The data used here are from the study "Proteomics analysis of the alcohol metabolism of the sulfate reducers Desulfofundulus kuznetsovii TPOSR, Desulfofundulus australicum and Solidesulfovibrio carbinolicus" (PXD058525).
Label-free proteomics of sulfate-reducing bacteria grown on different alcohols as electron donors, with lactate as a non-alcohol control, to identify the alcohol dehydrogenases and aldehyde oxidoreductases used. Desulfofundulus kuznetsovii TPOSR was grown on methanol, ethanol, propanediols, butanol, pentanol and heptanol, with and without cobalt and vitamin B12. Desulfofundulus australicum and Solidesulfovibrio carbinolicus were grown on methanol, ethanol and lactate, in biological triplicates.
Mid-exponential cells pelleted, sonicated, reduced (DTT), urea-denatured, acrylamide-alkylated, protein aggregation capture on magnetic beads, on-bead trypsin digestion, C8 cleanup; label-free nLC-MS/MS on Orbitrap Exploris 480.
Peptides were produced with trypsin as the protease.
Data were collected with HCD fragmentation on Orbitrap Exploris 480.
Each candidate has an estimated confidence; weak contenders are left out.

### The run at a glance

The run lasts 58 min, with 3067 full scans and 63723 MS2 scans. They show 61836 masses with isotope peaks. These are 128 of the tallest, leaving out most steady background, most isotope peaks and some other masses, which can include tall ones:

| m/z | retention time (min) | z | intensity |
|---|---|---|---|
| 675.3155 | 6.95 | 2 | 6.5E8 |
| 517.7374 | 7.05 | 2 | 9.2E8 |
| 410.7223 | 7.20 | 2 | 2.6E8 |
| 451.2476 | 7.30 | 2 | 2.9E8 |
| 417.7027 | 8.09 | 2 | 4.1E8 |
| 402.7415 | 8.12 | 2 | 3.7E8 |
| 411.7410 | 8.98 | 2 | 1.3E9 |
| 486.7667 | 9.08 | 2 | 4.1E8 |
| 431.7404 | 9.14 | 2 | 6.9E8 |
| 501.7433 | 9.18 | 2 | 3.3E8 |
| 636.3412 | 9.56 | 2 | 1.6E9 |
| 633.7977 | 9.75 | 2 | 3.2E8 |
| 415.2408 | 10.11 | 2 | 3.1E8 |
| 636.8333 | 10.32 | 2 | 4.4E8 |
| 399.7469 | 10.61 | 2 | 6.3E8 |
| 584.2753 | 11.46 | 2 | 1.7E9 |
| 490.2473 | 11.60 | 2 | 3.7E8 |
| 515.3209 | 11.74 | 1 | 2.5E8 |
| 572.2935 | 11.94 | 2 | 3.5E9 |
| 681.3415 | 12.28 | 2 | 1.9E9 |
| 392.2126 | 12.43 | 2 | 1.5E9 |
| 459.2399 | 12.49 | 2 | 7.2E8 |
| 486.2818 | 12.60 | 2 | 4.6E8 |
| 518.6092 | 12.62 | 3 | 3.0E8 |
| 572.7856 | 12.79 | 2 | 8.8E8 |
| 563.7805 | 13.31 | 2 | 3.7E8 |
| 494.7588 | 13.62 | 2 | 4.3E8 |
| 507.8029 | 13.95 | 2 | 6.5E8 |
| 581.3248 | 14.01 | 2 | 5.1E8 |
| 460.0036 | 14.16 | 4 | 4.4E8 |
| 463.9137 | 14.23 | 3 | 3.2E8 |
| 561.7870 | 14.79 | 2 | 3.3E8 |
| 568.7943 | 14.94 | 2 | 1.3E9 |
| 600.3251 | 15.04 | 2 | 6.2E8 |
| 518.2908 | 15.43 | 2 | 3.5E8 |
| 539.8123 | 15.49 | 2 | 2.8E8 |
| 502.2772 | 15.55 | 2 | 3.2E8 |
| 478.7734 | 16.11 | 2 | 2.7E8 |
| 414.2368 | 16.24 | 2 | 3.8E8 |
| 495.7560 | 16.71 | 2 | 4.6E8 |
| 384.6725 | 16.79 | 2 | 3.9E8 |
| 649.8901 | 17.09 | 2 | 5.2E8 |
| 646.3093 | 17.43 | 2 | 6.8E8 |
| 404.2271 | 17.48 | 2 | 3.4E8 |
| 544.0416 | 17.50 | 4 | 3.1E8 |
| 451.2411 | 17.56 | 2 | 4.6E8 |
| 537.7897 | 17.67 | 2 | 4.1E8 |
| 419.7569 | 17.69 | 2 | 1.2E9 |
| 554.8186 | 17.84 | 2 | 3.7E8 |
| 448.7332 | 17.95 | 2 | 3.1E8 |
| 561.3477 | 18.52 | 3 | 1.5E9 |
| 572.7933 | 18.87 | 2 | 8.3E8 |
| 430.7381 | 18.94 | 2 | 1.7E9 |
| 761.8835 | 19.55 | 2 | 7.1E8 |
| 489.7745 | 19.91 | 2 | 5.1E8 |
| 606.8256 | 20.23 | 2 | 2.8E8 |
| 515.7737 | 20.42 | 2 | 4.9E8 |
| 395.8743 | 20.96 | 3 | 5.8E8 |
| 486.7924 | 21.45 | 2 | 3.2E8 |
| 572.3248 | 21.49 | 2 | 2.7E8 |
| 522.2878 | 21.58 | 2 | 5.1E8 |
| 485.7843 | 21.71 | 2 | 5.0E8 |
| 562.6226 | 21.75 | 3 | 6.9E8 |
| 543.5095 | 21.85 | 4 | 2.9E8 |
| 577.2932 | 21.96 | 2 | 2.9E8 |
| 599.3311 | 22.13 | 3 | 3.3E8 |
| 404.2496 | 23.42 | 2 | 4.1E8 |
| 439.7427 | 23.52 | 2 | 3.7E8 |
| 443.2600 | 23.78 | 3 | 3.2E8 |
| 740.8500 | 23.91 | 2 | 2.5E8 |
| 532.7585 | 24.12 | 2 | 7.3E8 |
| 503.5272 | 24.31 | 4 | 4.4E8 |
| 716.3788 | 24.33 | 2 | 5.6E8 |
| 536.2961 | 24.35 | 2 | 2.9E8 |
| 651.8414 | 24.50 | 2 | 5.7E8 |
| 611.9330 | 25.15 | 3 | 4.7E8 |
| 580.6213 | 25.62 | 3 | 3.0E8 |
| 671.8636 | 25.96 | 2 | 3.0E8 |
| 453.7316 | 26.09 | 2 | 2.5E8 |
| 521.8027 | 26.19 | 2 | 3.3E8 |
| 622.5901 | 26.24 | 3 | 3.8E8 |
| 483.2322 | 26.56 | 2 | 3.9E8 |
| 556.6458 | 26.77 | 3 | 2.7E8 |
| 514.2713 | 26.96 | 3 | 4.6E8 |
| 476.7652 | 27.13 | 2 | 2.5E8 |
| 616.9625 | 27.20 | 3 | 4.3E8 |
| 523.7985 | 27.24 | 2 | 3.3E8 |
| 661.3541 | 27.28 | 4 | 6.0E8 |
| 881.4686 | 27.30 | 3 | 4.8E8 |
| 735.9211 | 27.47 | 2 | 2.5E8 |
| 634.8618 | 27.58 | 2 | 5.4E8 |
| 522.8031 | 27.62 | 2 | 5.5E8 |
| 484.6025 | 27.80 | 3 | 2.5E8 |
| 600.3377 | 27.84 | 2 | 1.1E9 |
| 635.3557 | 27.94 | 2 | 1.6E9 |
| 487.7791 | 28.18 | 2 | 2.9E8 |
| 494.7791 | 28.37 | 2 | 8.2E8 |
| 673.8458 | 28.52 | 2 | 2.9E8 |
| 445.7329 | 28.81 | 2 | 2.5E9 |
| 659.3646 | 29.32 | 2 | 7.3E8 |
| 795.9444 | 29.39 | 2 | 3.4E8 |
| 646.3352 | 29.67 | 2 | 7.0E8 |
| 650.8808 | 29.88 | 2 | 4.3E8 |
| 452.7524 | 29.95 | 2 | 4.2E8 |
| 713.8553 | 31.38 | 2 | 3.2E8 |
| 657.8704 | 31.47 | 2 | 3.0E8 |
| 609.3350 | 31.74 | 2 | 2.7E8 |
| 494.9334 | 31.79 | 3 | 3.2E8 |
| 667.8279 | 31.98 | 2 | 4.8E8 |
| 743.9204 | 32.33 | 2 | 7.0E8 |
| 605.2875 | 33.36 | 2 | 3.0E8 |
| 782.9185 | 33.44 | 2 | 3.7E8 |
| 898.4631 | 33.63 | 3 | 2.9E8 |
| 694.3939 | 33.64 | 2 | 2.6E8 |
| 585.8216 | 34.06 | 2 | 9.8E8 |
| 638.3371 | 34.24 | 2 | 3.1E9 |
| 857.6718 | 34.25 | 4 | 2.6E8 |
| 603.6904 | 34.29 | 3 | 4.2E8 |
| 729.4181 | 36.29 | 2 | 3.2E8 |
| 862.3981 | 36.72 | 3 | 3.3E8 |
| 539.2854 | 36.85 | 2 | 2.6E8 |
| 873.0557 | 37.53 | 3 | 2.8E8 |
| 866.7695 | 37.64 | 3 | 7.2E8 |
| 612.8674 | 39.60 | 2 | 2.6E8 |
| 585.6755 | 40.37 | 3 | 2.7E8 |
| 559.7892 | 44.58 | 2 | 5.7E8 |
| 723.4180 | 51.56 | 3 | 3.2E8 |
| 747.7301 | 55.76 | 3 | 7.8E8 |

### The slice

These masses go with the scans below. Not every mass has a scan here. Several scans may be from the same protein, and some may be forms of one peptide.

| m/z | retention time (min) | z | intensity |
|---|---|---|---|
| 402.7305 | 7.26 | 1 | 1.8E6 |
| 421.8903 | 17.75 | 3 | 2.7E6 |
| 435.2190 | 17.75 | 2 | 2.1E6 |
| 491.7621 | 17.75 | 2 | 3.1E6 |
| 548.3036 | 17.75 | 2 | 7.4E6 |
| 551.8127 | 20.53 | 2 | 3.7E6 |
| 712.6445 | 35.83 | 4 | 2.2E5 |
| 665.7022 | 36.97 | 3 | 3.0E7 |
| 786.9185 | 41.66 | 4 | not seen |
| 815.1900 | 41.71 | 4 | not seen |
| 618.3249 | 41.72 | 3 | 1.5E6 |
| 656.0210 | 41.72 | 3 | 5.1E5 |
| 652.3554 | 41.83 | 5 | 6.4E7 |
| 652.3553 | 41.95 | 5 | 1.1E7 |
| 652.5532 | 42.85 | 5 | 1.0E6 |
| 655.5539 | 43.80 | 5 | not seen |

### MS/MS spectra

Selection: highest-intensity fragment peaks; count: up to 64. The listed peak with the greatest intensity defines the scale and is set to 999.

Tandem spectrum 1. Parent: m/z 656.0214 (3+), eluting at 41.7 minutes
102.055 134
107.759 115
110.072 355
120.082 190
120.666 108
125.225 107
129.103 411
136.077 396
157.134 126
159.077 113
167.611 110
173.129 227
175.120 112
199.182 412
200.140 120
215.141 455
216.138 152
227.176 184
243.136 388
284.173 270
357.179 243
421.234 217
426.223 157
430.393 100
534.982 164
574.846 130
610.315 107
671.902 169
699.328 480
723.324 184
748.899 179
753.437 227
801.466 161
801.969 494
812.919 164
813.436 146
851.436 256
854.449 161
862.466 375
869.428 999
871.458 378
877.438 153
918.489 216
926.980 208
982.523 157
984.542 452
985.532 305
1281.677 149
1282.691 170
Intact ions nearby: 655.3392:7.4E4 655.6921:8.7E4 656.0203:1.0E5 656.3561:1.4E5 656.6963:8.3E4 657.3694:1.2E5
Peak annotations:
y7 869.43
y5 699.33
a2 215.14
b9 984.54
internal-LI-CO 199.18
y1-H2O 129.10
imm. Y 136.08
b2 243.14
b8 871.46
y15^2 862.47
imm. H 110.07
y2 284.17
b3 357.18
y3 421.23
y16^2 926.98
internal-LI 227.18
y13^2 748.90
y11 M+1 1282.69
y8 982.52
internal-SK 216.14
y11 1281.68
imm. E 102.06
Best candidate: LENLSKGELIGIYDHHK
Probability correct: 0.99
Source protein: inorganic diphosphatase (C3Y92_11915, A0A4P6HRG7, Solidesulfovibrio carbinolicus)

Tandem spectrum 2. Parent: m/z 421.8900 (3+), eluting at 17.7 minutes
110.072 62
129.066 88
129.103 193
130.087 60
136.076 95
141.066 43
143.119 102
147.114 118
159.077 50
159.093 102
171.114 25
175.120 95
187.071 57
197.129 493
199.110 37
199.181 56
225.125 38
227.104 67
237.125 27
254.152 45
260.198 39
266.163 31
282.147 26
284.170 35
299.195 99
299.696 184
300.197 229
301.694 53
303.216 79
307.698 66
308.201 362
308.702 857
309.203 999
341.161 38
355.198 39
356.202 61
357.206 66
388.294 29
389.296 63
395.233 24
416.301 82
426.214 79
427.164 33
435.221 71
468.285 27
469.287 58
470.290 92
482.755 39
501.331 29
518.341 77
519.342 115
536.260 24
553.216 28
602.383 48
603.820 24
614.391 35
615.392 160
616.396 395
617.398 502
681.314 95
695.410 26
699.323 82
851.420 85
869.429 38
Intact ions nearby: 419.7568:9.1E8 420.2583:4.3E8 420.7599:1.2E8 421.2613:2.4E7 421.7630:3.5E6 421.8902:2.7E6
Peak annotations: nothing assigned
Best candidate: unidentified

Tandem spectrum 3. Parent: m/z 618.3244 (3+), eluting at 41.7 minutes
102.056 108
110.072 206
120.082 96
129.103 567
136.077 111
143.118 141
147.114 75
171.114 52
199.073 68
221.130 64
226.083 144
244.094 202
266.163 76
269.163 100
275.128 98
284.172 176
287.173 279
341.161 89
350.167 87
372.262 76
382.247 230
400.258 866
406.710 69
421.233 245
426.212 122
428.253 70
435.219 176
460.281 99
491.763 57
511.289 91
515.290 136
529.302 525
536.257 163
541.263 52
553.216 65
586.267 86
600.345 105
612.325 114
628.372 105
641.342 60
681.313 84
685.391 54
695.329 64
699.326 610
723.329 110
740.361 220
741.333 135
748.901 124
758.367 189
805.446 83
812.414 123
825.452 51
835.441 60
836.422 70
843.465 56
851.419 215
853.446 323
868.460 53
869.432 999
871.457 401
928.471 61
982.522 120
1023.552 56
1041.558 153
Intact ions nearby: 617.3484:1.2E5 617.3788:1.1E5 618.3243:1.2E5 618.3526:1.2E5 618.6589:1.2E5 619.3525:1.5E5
Against scan 1, this peptide measures about 113.09 Da lighter. The two peak together, so the shorter may have broken off the longer in the ion source. Shared peaks include that scan's y2, y3, y5, y7, y8 and y13^2. Moved by the same mass: that scan's b3 to 244.09 (b2 here), b8 to 758.37 (b7 here), b9 to 871.46 (b8 here).
Peak annotations:
y7 869.43
y5 699.33
y1-H2O 129.10
b8 871.46
b8-H2O 853.45
y3 421.23
b7-H2O 740.36
y7-H2O 851.42
imm. H 110.07
b2 244.09
b7 758.37
y2 284.17
y7^2 435.22
y4 536.26
b10 1041.56
b2-H2O 226.08
internal-IG-CO 143.12
b7-NH3 741.33
y13^2 748.90
y6 812.41
y7-H2O^2 426.21
y8 982.52
precursor-H2O^3 612.33
imm. Y 136.08
a1 102.06
internal-HH 275.13
y5-H2O^2 341.16
y5^2 350.17
y5-H2O 681.31
y14^2 805.45
y2-H2O 266.16
y1 147.11
internal-KGEL 428.25
y6^2 406.71
internal-YDHH 553.22
y11^2 641.34
y8^2 491.76
b10-H2O 1023.55
a8 843.47
internal-IG 171.11
Best candidate: ENLSKGELIGIYDHHK
Probability correct: 0.99
Source protein: inorganic diphosphatase (C3Y92_11915, A0A4P6HRG7, Solidesulfovibrio carbinolicus)

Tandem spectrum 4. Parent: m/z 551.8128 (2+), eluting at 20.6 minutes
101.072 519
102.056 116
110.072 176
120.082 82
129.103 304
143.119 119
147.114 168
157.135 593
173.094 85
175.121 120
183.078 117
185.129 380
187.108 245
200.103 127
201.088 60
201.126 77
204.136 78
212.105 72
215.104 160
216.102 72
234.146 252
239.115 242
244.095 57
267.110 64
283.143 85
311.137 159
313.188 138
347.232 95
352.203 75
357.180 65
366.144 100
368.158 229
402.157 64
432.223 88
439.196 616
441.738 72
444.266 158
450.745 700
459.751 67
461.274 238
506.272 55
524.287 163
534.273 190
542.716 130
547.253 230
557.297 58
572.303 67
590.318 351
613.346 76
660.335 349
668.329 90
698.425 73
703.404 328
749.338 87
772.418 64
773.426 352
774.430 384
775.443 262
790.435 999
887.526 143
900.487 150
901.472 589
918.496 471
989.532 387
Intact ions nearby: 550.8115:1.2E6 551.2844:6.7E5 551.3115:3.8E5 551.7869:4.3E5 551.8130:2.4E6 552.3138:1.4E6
Peak annotations:
y7 790.44
y8-H2O^2 450.75
a2 157.14
y8-NH3 901.47
imm. Q 101.07
y8 918.50
y9 989.53
b2 185.13
y5 590.32
y6 703.40
y1-H2O 129.10
y2 234.15
y4 461.27
y1 147.11
y8-H2O 900.49
b3 313.19
internal-AQ 200.10
imm. E 102.06
y3 347.23
internal-SL 201.13
y6^2 352.20
y8^2 459.75
y5-H2O 572.30
internal-LEN 357.18
y7-H2O 772.42
internal-EN 244.10
Best candidate: LAQSLENLSK
Probability correct: 0.99
Source protein: inorganic diphosphatase (C3Y92_11915, A0A4P6HRG7, Solidesulfovibrio carbinolicus)

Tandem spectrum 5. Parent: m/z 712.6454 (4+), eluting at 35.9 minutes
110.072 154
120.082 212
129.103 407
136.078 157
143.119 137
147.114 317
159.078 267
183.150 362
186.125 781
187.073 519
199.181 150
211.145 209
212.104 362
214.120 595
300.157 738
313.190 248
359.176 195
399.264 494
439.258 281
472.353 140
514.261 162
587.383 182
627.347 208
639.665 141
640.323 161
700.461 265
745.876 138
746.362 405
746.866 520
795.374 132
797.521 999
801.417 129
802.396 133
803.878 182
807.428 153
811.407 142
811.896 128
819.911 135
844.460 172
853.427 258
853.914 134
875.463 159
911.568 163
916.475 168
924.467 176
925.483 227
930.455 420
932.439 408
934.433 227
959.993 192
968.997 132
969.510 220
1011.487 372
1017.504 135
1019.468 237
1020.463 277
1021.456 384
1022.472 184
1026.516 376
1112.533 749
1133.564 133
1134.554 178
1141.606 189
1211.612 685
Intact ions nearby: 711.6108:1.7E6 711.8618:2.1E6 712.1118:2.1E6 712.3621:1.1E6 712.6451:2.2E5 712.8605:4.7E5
Peak annotations:
y7 797.52
b3 300.16
b2 187.07
y7^2 399.26
y1-H2O 129.10
y1 147.11
internal-PLDI 439.26
a2 159.08
y6 700.46
b17^2 925.48
b18-H2O^2 959.99
y5 587.38
b17-H2O^2 916.48
y8 911.57
imm. Y 136.08
imm. H 110.07
y4 472.35
b19-NH3^2 1017.50
b18^2 969.00
Best candidate: GELIGIYDHHKLGDVTTSNPLDILVK
Probability correct: 0.90
Source protein: inorganic diphosphatase (C3Y92_11915, A0A4P6HRG7, Solidesulfovibrio carbinolicus)

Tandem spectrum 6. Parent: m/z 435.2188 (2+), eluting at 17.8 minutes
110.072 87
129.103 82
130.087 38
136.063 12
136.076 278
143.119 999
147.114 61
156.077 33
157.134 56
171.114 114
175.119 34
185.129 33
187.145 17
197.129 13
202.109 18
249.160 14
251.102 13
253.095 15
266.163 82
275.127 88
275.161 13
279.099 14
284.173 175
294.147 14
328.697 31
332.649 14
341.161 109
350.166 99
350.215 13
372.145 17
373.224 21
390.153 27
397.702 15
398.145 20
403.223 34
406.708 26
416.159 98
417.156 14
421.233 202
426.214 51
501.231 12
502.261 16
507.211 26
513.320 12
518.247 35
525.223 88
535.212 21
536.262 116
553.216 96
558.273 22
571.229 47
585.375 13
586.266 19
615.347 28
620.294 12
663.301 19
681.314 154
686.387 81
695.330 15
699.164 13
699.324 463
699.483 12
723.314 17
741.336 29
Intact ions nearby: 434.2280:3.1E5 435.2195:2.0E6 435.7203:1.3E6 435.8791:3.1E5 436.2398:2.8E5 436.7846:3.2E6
Compared with scan 3, the neutral mass is about 983.53 Da lighter. Shared peaks include scan 3's y1, y2, y3, y4, y5, y5^2 and y6^2.
Peak annotations:
a2 143.12
y5 699.32
imm. Y 136.08
y3 421.23
y2 284.17
y5-H2O 681.31
y4 536.26
b2 171.11
y5-H2O^2 341.16
y5^2 350.17
internal-YDH 416.16
internal-YDHH 553.22
internal-HH 275.13
imm. H 110.07
y2-H2O 266.16
y1-H2O 129.10
y1 147.11
precursor-H2O^2 426.21
y1-NH3 130.09
y4-H2O 518.25
y3-H2O 403.22
internal-DHH 390.15
y6^2 406.71
a5 558.27
b5 586.27
internal-DH 253.10
y6-H2O^2 397.70
internal-YD 279.10
internal-YD-CO 251.10
Best candidate: GIYDHHK
Probability correct: 0.99
Source protein: inorganic diphosphatase (C3Y92_11915, A0A4P6HRG7, Solidesulfovibrio carbinolicus)

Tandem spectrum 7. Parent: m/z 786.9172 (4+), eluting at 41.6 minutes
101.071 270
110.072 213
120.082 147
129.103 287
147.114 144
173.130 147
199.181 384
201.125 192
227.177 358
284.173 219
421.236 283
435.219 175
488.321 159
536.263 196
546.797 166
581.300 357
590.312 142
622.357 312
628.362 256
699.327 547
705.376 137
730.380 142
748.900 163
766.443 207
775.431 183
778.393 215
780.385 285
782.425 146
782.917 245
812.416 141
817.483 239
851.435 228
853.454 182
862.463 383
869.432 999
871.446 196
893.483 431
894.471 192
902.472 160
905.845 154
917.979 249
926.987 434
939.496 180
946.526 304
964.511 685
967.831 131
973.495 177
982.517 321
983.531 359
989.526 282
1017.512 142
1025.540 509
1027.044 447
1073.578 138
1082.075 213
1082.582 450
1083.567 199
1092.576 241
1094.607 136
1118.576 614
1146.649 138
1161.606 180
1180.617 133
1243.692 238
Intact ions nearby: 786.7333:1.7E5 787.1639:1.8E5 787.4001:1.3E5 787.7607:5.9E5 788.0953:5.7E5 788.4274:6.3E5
Against scan 1, the neutral mass is about 1178.60 Da heavier. Shared peaks include that scan's y2, y3, y5, y7, y8, y13^2, y15^2 and y16^2.
Peak annotations:
y7 869.43
b9 964.51
y5 699.33
b19^2 1025.54
y19-NH3^2 1082.58
y18^2 1027.04
y16^2 926.99
b8 893.48
a2 199.18
y15^2 862.46
y17^2 983.53
b2 227.18
b11-H2O^2 581.30
y8 982.52
y1-H2O 129.10
b7 780.39
y3 421.24
imm. Q 101.07
y16-H2O^2 917.98
b10 1092.58
y7-H2O 851.44
y2 284.17
b20^2 1082.08
imm. H 110.07
y4 536.26
internal-SL 201.13
y15-H2O^2 853.45
b11-H2O 1161.61
y26^3 973.50
y7^2 435.22
b10^2 546.80
y13^2 748.90
internal-SL-CO 173.13
precursor-H2O^4 782.43
y1 147.11
y26^4 730.38
b11^2 590.31
y6 812.42
b20-NH3^2 1073.58
y12^2 705.38
Best candidate: ILVDHSDLAQSLENLSKGELIGIYDHHK
Probability correct: 0.99
Source protein: inorganic diphosphatase (C3Y92_11915, A0A4P6HRG7, Solidesulfovibrio carbinolicus)

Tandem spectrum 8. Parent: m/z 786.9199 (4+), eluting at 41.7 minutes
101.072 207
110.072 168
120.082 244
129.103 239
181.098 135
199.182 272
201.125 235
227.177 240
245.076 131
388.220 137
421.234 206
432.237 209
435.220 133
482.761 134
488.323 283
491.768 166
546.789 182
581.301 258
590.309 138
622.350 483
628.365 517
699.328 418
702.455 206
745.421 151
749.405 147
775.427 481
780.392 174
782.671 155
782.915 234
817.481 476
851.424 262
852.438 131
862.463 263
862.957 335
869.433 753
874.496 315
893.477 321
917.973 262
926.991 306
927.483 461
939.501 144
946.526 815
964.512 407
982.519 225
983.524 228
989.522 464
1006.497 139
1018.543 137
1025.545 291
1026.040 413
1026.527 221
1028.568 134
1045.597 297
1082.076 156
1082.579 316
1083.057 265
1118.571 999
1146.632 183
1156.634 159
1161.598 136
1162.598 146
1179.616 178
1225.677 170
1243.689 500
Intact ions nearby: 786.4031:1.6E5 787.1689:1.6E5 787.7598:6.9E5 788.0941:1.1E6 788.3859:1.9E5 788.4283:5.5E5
Same precursor as scan 7 and at about the same time. Recurring here: scan 7's y3, y5, y7, y7^2, y8, y15^2, y16^2 and y17^2.
Peak annotations:
y7 869.43
y5 699.33
b19^2 M+1 1026.04
b9 964.51
y15^2 M+1 862.96
b8 893.48
y19-NH3^2 1082.58
y16^2 926.99
b19^2 1025.55
a2 199.18
y15^2 862.46
y7-H2O 851.42
y16-H2O^2 917.97
b11-H2O^2 581.30
b2 227.18
y1-H2O 129.10
y17^2 983.52
y8 982.52
imm. Q 101.07
y3 421.23
b10^2 546.79
b11 1179.62
b7 780.39
imm. H 110.07
y8^2 491.77
b20^2 1082.08
precursor-NH3^4 782.67
b11-NH3 1162.60
b11^2 590.31
y18-NH3^2 1018.54
b11-H2O 1161.60
b9^2 482.76
y7^2 435.22
Best candidate: ILVDHSDLAQSLENLSKGELIGIYDHHK
Probability correct: 0.90
Source protein: inorganic diphosphatase (C3Y92_11915, A0A4P6HRG7, Solidesulfovibrio carbinolicus)

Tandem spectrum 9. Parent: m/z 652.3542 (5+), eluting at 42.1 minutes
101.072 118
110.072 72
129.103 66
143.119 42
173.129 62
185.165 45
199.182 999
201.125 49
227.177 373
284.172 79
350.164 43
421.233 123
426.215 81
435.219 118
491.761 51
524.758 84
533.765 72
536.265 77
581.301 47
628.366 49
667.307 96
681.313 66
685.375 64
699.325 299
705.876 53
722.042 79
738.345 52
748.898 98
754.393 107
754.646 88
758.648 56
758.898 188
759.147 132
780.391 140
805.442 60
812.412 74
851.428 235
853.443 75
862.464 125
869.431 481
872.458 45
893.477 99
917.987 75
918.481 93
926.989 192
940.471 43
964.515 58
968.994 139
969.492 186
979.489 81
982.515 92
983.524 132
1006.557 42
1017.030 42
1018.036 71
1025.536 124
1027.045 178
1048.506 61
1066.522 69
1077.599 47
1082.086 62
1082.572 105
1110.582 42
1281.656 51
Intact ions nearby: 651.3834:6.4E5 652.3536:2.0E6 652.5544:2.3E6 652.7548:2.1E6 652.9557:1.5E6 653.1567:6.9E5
Relative to scan 8, the neutral mass is about 113.08 Da heavier. Recurring here: scan 8's y5, y7, y7^2, y8, y8^2, y15^2, y16^2 and y17^2. Shifted by that mass: that scan's b7 to 893.48 (b8 here), b8 to 1006.56 (b9 here), b9 to 1077.60 (b10 here).
Peak annotations:
a2 199.18
y7 869.43
b2 227.18
y5 699.33
y7-H2O 851.43
y16^2 926.99
y18^2 1027.05
y17^2 983.52
y15^2 862.46
y3 421.23
y7^2 435.22
imm. Q 101.07
y19-NH3^2 1082.57
b8 893.48
y13^2 748.90
y16-NH3^2 918.48
y8 982.52
y7-H2O^2 426.22
y2 284.17
y4 536.27
y16-H2O^2 917.99
y6 812.41
imm. H 110.07
y18-H2O^2 1018.04
y1-H2O 129.10
y5-H2O 681.31
internal-SL-CO 173.13
y14^2 805.44
y8-H2O 964.52
y11 1281.66
y8^2 491.76
internal-SL 201.13
b10 1077.60
y5^2 350.16
y25^3 940.47
b9 1006.56
Best candidate: IILVDHSDLAQSLENLSKGELIGIYDHHK
Probability correct: 0.99
Source protein: inorganic diphosphatase (C3Y92_11915, A0A4P6HRG7, Solidesulfovibrio carbinolicus)

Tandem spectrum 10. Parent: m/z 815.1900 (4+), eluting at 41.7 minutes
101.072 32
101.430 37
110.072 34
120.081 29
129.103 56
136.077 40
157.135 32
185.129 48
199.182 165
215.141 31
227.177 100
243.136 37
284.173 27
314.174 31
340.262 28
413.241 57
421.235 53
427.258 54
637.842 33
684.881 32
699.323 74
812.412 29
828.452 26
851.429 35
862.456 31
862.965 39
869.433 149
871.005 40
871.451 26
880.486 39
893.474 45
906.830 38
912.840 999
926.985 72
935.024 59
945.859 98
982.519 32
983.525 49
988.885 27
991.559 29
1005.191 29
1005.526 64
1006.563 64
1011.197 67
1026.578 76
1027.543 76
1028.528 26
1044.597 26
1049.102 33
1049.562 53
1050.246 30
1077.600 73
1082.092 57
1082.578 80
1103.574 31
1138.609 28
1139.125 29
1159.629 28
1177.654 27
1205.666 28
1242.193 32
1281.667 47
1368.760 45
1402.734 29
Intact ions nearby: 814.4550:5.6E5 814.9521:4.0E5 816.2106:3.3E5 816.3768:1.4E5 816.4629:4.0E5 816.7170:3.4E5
Same neutral mass as scan 9, in a different charge state and at about the same time. Shared peaks include scan 9's y5, y6, y7, y8, y11, y15^2, y16^2 and y17^2.
Peak annotations:
a2 199.18
y7 869.43
b2 227.18
y19-NH3^2 1082.58
y5 699.32
b10 1077.60
y16^2 926.99
y27^3 1011.20
b9 1006.56
b20^2 1082.09
internal-GELI 413.24
y1-H2O 129.10
y3 421.24
y17^2 983.53
y11 1281.67
b8 893.47
imm. Y 136.08
y15^2 M+1 862.97
y7-H2O 851.43
imm. H 110.07
b12-H2O^2 637.84
imm. Q 101.07
y8 982.52
y15^2 862.46
y6 812.41
b3 340.26
b21^2 1138.61
b11 1205.67
y2 284.17
Best candidate: IILVDHSDLAQSLENLSKGELIGIYDHHK
Probability correct: 0.99
Source protein: inorganic diphosphatase (C3Y92_11915, A0A4P6HRG7, Solidesulfovibrio carbinolicus)

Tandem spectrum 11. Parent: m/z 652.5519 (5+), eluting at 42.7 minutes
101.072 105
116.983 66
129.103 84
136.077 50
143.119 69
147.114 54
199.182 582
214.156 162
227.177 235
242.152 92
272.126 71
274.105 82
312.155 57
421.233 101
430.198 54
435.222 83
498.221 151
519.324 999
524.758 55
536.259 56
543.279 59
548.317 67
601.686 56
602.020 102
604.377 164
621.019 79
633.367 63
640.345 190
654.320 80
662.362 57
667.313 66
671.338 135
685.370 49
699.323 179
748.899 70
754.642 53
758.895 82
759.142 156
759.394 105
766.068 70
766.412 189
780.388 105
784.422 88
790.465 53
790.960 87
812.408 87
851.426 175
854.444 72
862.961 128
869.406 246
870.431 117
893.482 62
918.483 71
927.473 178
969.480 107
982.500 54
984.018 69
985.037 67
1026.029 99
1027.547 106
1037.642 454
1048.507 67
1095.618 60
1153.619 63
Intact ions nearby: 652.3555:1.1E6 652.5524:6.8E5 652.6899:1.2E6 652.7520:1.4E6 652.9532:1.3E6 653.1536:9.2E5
Relative to scan 9, the neutral mass is about 0.99 Da heavier. The peaks in common include that scan's b8, y3, y4, y5, y6, y7^2, y8 and y13^2. Moved by the same mass, divided by the ion's charge: that scan's y15^2 to 862.96, y16^2 to 927.47, y17^2 to 984.02, y18^2 to 1027.55.
Peak annotations:
a2 199.18
b2 227.18
y5 699.32
y16^2 927.47
y7-H2O 851.43
y15^2 862.96
y18^2 1027.55
b14-NH3^2 759.39
imm. Q 101.07
y3 421.23
y6 812.41
y1-H2O 129.10
y7^2 435.22
b14-H2O^2 758.90
y15-NH3^2 854.44
y16-H2O^2 918.48
y13^2 748.90
y17^2 984.02
b8 893.48
y4 536.26
y1 147.11
y8 982.50
imm. Y 136.08
y18^3 685.37
Best candidate: IILVDHSDLAQSLEN(+0.98)LSKGELIGIYDHHK
Probability correct: 0.95
Source protein: inorganic diphosphatase (C3Y92_11915, A0A4P6HRG7, Solidesulfovibrio carbinolicus)

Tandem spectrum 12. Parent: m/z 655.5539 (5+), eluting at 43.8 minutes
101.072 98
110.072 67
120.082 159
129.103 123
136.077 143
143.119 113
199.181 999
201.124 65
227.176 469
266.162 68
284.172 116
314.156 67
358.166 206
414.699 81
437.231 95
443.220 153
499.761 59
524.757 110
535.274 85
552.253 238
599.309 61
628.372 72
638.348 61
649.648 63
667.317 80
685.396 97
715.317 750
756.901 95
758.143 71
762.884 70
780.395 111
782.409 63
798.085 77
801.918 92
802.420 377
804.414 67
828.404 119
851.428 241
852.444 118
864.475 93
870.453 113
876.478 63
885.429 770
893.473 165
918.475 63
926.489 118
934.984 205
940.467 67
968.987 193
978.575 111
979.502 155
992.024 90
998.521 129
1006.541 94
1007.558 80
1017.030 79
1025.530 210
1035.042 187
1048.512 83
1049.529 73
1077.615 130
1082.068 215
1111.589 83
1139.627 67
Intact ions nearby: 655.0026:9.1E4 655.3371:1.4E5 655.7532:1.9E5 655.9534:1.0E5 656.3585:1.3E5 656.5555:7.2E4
Relative to scan 9, the neutral mass is about 16.00 Da heavier. The peaks in common include scan 9's b2, b8, b9, b10 and y2. Shifted by that mass, divided by the ion's charge: scan 9's y3 to 437.23, y4 to 552.25, y5 to 715.32, y5^2 to 358.17, y6 to 828.40.
Peak annotations:
a2 199.18
y7 885.43
y5 715.32
b2 227.18
y4 552.25
b20^2 1082.07
y5^2 358.17
y16^2 934.98
y18^2 1035.04
b8 893.47
y7^2 443.22
imm. Y 136.08
b10 1077.62
y8 998.52
y1-H2O 129.10
y6 828.40
y16-NH3^2 926.49
y2 284.17
y15^2 870.45
imm. Q 101.07
y3 437.23
y13^2 756.90
b9 1006.54
y9 1111.59
y6^2 414.70
y2-H2O 266.16
imm. H 110.07
internal-SL 201.12
b12-NH3^2 638.35
y8^2 499.76
Best candidate: IILVDHSDLAQSLENLSKGELIGIYDH(+15.99)HK
Probability correct: 0.85
Source protein: inorganic diphosphatase (C3Y92_11915, A0A4P6HRG7, Solidesulfovibrio carbinolicus)

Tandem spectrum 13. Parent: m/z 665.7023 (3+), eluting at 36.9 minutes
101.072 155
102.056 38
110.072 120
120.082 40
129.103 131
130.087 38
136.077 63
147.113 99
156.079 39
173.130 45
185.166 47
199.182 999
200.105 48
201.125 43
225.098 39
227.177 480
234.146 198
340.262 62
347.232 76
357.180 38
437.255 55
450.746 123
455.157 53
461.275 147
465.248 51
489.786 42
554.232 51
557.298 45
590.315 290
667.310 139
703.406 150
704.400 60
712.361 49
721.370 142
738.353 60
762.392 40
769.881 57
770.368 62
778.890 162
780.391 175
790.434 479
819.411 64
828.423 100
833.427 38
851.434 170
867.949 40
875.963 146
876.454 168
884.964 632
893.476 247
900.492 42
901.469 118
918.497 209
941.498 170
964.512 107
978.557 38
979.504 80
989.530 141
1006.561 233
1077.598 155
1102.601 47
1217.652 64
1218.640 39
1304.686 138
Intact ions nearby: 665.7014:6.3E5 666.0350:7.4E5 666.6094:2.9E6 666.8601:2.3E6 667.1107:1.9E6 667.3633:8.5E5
Against scan 4, the neutral mass is about 892.47 Da heavier. Recurring here: that scan's y2, y3, y4, y5, y6, y7, y8 and y9. Moved by the same mass: that scan's b2 to 1077.60 (b10 here).
Peak annotations:
a2 199.18
y16^2 884.96
b2 227.18
y7 790.43
y5 590.32
b8 893.48
b9 1006.56
y8 918.50
y2 234.15
y17^2 941.50
y16-NH3^2 876.45
y14^2 778.89
imm. Q 101.07
b10 1077.60
y6 703.41
y4 461.28
y16-H2O^2 875.96
y13^2 721.37
y9 989.53
y12 1304.69
y1-H2O 129.10
y8-H2O^2 450.75
imm. H 110.07
y8-NH3 901.47
y15^2 828.42
y1 147.11
y3 347.23
y15-H2O^2 819.41
y11 1217.65
b3 340.26
y14-NH3^2 770.37
y14-H2O^2 769.88
internal-DHSD 455.16
internal-LVDH 465.25
y13-H2O^2 712.36
internal-AQ 200.11
y10 1102.60
internal-SL-CO 173.13
internal-SL 201.13
y8-H2O 900.49
internal-HS 225.10
internal-LEN 357.18
y1-NH3 130.09
imm. E 102.06
Best candidate: IILVDHSDLAQSLENLSK
Probability correct: 0.99
Source protein: inorganic diphosphatase (C3Y92_11915, A0A4P6HRG7, Solidesulfovibrio carbinolicus)

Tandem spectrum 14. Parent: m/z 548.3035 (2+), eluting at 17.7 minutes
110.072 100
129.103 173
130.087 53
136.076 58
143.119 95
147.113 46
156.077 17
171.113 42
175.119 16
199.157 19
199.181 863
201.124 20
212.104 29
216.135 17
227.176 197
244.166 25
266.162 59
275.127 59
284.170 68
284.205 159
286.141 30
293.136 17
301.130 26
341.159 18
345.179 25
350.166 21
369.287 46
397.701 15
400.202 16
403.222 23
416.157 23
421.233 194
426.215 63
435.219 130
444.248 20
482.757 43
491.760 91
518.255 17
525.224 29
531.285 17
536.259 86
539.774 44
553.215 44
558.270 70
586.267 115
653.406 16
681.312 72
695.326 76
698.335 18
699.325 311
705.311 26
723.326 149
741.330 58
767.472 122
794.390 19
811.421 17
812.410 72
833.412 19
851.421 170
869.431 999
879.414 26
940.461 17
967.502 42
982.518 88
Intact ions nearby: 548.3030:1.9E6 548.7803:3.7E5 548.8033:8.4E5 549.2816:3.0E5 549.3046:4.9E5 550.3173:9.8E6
Relative to scan 6, this peptide measures about 226.17 Da heavier. The two peak together, so the shorter may have broken off the longer in the ion source. The peaks in common include that scan's y1, y2, y3, y4, y5 and y5^2.
Peak annotations:
y7 869.43
a2 199.18
y5 699.33
b2 227.18
y3 421.23
y1-H2O 129.10
y7-H2O 851.42
y7^2 435.22
imm. H 110.07
internal-IG-CO 143.12
y8^2 491.76
y8 982.52
y4 536.26
y6 812.41
y5-H2O 681.31
y2 284.17
y7-H2O^2 426.22
y2-H2O 266.16
internal-HH 275.13
imm. Y 136.08
y1-NH3 130.09
y1 147.11
internal-YDHH 553.22
y8-H2O^2 482.76
internal-IG 171.11
internal-YDH 416.16
y3-H2O 403.22
y5^2 350.17
y5-H2O^2 341.16
y4-H2O 518.26
y6-H2O^2 397.70
Best candidate: LIGIYDHHK
Probability correct: 0.99
Source protein: inorganic diphosphatase (C3Y92_11915, A0A4P6HRG7, Solidesulfovibrio carbinolicus)

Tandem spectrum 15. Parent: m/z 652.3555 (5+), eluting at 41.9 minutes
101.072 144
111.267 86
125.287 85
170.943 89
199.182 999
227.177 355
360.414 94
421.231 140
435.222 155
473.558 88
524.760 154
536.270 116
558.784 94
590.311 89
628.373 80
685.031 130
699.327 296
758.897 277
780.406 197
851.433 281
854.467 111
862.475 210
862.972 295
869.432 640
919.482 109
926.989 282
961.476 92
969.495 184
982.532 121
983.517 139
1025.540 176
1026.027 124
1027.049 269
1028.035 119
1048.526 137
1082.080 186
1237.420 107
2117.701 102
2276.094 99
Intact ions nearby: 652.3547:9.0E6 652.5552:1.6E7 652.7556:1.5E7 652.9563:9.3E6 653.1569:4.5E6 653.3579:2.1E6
The same precursor as scan 9 and at about the same time. Recurring here: that scan's y5, y7, y7^2, y8, y15^2, y16^2, y17^2 and y18^2.
Peak annotations:
a2 199.18
y7 869.43
b2 227.18
y5 699.33
y15^2 M+1 862.97
y16^2 926.99
y7-H2O 851.43
y18^2 1027.05
y15^2 862.48
b20^2 1082.08
y7^2 435.22
imm. Q 101.07
y3 421.23
y17^2 983.52
y18^3 685.03
y8 982.53
y4 536.27
Best candidate: IILVDHSDLAQSLENLSKGELIGIYDHHK
Probability correct: 0.90
Source protein: inorganic diphosphatase (C3Y92_11915, A0A4P6HRG7, Solidesulfovibrio carbinolicus)

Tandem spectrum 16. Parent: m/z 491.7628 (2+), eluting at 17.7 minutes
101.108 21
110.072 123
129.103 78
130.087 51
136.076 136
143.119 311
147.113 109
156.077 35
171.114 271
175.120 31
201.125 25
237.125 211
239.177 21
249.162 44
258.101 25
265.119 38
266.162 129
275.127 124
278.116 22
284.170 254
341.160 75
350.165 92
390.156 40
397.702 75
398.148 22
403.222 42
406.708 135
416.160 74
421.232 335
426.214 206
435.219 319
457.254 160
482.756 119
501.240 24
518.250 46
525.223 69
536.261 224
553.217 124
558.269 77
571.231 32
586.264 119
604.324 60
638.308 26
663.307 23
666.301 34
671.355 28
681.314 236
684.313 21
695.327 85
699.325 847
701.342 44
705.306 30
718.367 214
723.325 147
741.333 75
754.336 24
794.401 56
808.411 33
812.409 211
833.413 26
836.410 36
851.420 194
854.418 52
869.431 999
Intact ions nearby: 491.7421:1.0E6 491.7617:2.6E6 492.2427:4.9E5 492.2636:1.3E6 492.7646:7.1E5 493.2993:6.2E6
Relative to scan 14, the neutral mass is about 113.08 Da lighter. The two peak together, so the shorter may have broken off the longer in the ion source. Recurring here: scan 14's y2, y3, y4, y5, y5^2, y6, y7 and y7^2.
Peak annotations:
y7 869.43
y5 699.33
y3 421.23
y7^2 435.22
a2 143.12
b2 171.11
y2 284.17
y5-H2O 681.31
y4 536.26
y6 812.41
y7-H2O^2 426.21
y7-H2O 851.42
imm. Y 136.08
y6^2 406.71
y2-H2O 266.16
internal-YDHH 553.22
internal-HH 275.13
imm. H 110.07
precursor-H2O^2 482.76
y1 147.11
y5^2 350.17
y1-H2O 129.10
y6-H2O^2 397.70
y5-H2O^2 341.16
internal-YDH 416.16
y6-H2O 794.40
y1-NH3 130.09
y4-H2O 518.25
y3-H2O 403.22
internal-DHH 390.16
b7 836.41
a7 808.41
imm. K 101.11
Best candidate: IGIYDHHK
Probability correct: 0.99
Source protein: inorganic diphosphatase (C3Y92_11915, A0A4P6HRG7, Solidesulfovibrio carbinolicus)

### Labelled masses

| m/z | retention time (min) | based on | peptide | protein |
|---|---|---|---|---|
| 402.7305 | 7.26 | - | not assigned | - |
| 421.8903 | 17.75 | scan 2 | not assigned | - |
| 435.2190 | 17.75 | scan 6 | GIYDHHK | inorganic diphosphatase (A0A4P6HRG7) |
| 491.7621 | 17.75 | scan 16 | IGIYDHHK | inorganic diphosphatase (A0A4P6HRG7) |
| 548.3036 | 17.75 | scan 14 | LIGIYDHHK | inorganic diphosphatase (A0A4P6HRG7) |
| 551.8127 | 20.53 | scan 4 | LAQSLENLSK | inorganic diphosphatase (A0A4P6HRG7) |
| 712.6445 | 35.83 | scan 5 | GELIGIYDHHKLGDVTTSNPLDILVK | inorganic diphosphatase (A0A4P6HRG7) |
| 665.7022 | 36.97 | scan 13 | IILVDHSDLAQSLENLSK | inorganic diphosphatase (A0A4P6HRG7) |
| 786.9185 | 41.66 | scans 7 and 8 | ILVDHSDLAQSLENLSKGELIGIYDHHK | inorganic diphosphatase (A0A4P6HRG7) |
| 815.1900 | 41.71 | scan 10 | IILVDHSDLAQSLENLSKGELIGIYDHHK | inorganic diphosphatase (A0A4P6HRG7) |
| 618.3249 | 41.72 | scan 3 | ENLSKGELIGIYDHHK | inorganic diphosphatase (A0A4P6HRG7) |
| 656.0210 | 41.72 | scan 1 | LENLSKGELIGIYDHHK | inorganic diphosphatase (A0A4P6HRG7) |
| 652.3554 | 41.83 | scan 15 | IILVDHSDLAQSLENLSKGELIGIYDHHK | inorganic diphosphatase (A0A4P6HRG7) |
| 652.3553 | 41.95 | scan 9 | IILVDHSDLAQSLENLSKGELIGIYDHHK | inorganic diphosphatase (A0A4P6HRG7) |
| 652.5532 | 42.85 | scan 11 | IILVDHSDLAQSLEN(+0.98)LSKGELIGIYDHHK | inorganic diphosphatase (A0A4P6HRG7) |
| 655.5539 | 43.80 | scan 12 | IILVDHSDLAQSLENLSKGELIGIYDH(+15.99)HK | inorganic diphosphatase (A0A4P6HRG7) |

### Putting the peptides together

- Scans 1, 3, 4, 5, 6, 7, 8, 9, 10, 11, 12, 13, 14, 15 and 16: 10 peptides of inorganic diphosphatase (C3Y92_11915, A0A4P6HRG7, Solidesulfovibrio carbinolicus). These scans cover residues 69-112 of its 306 residues.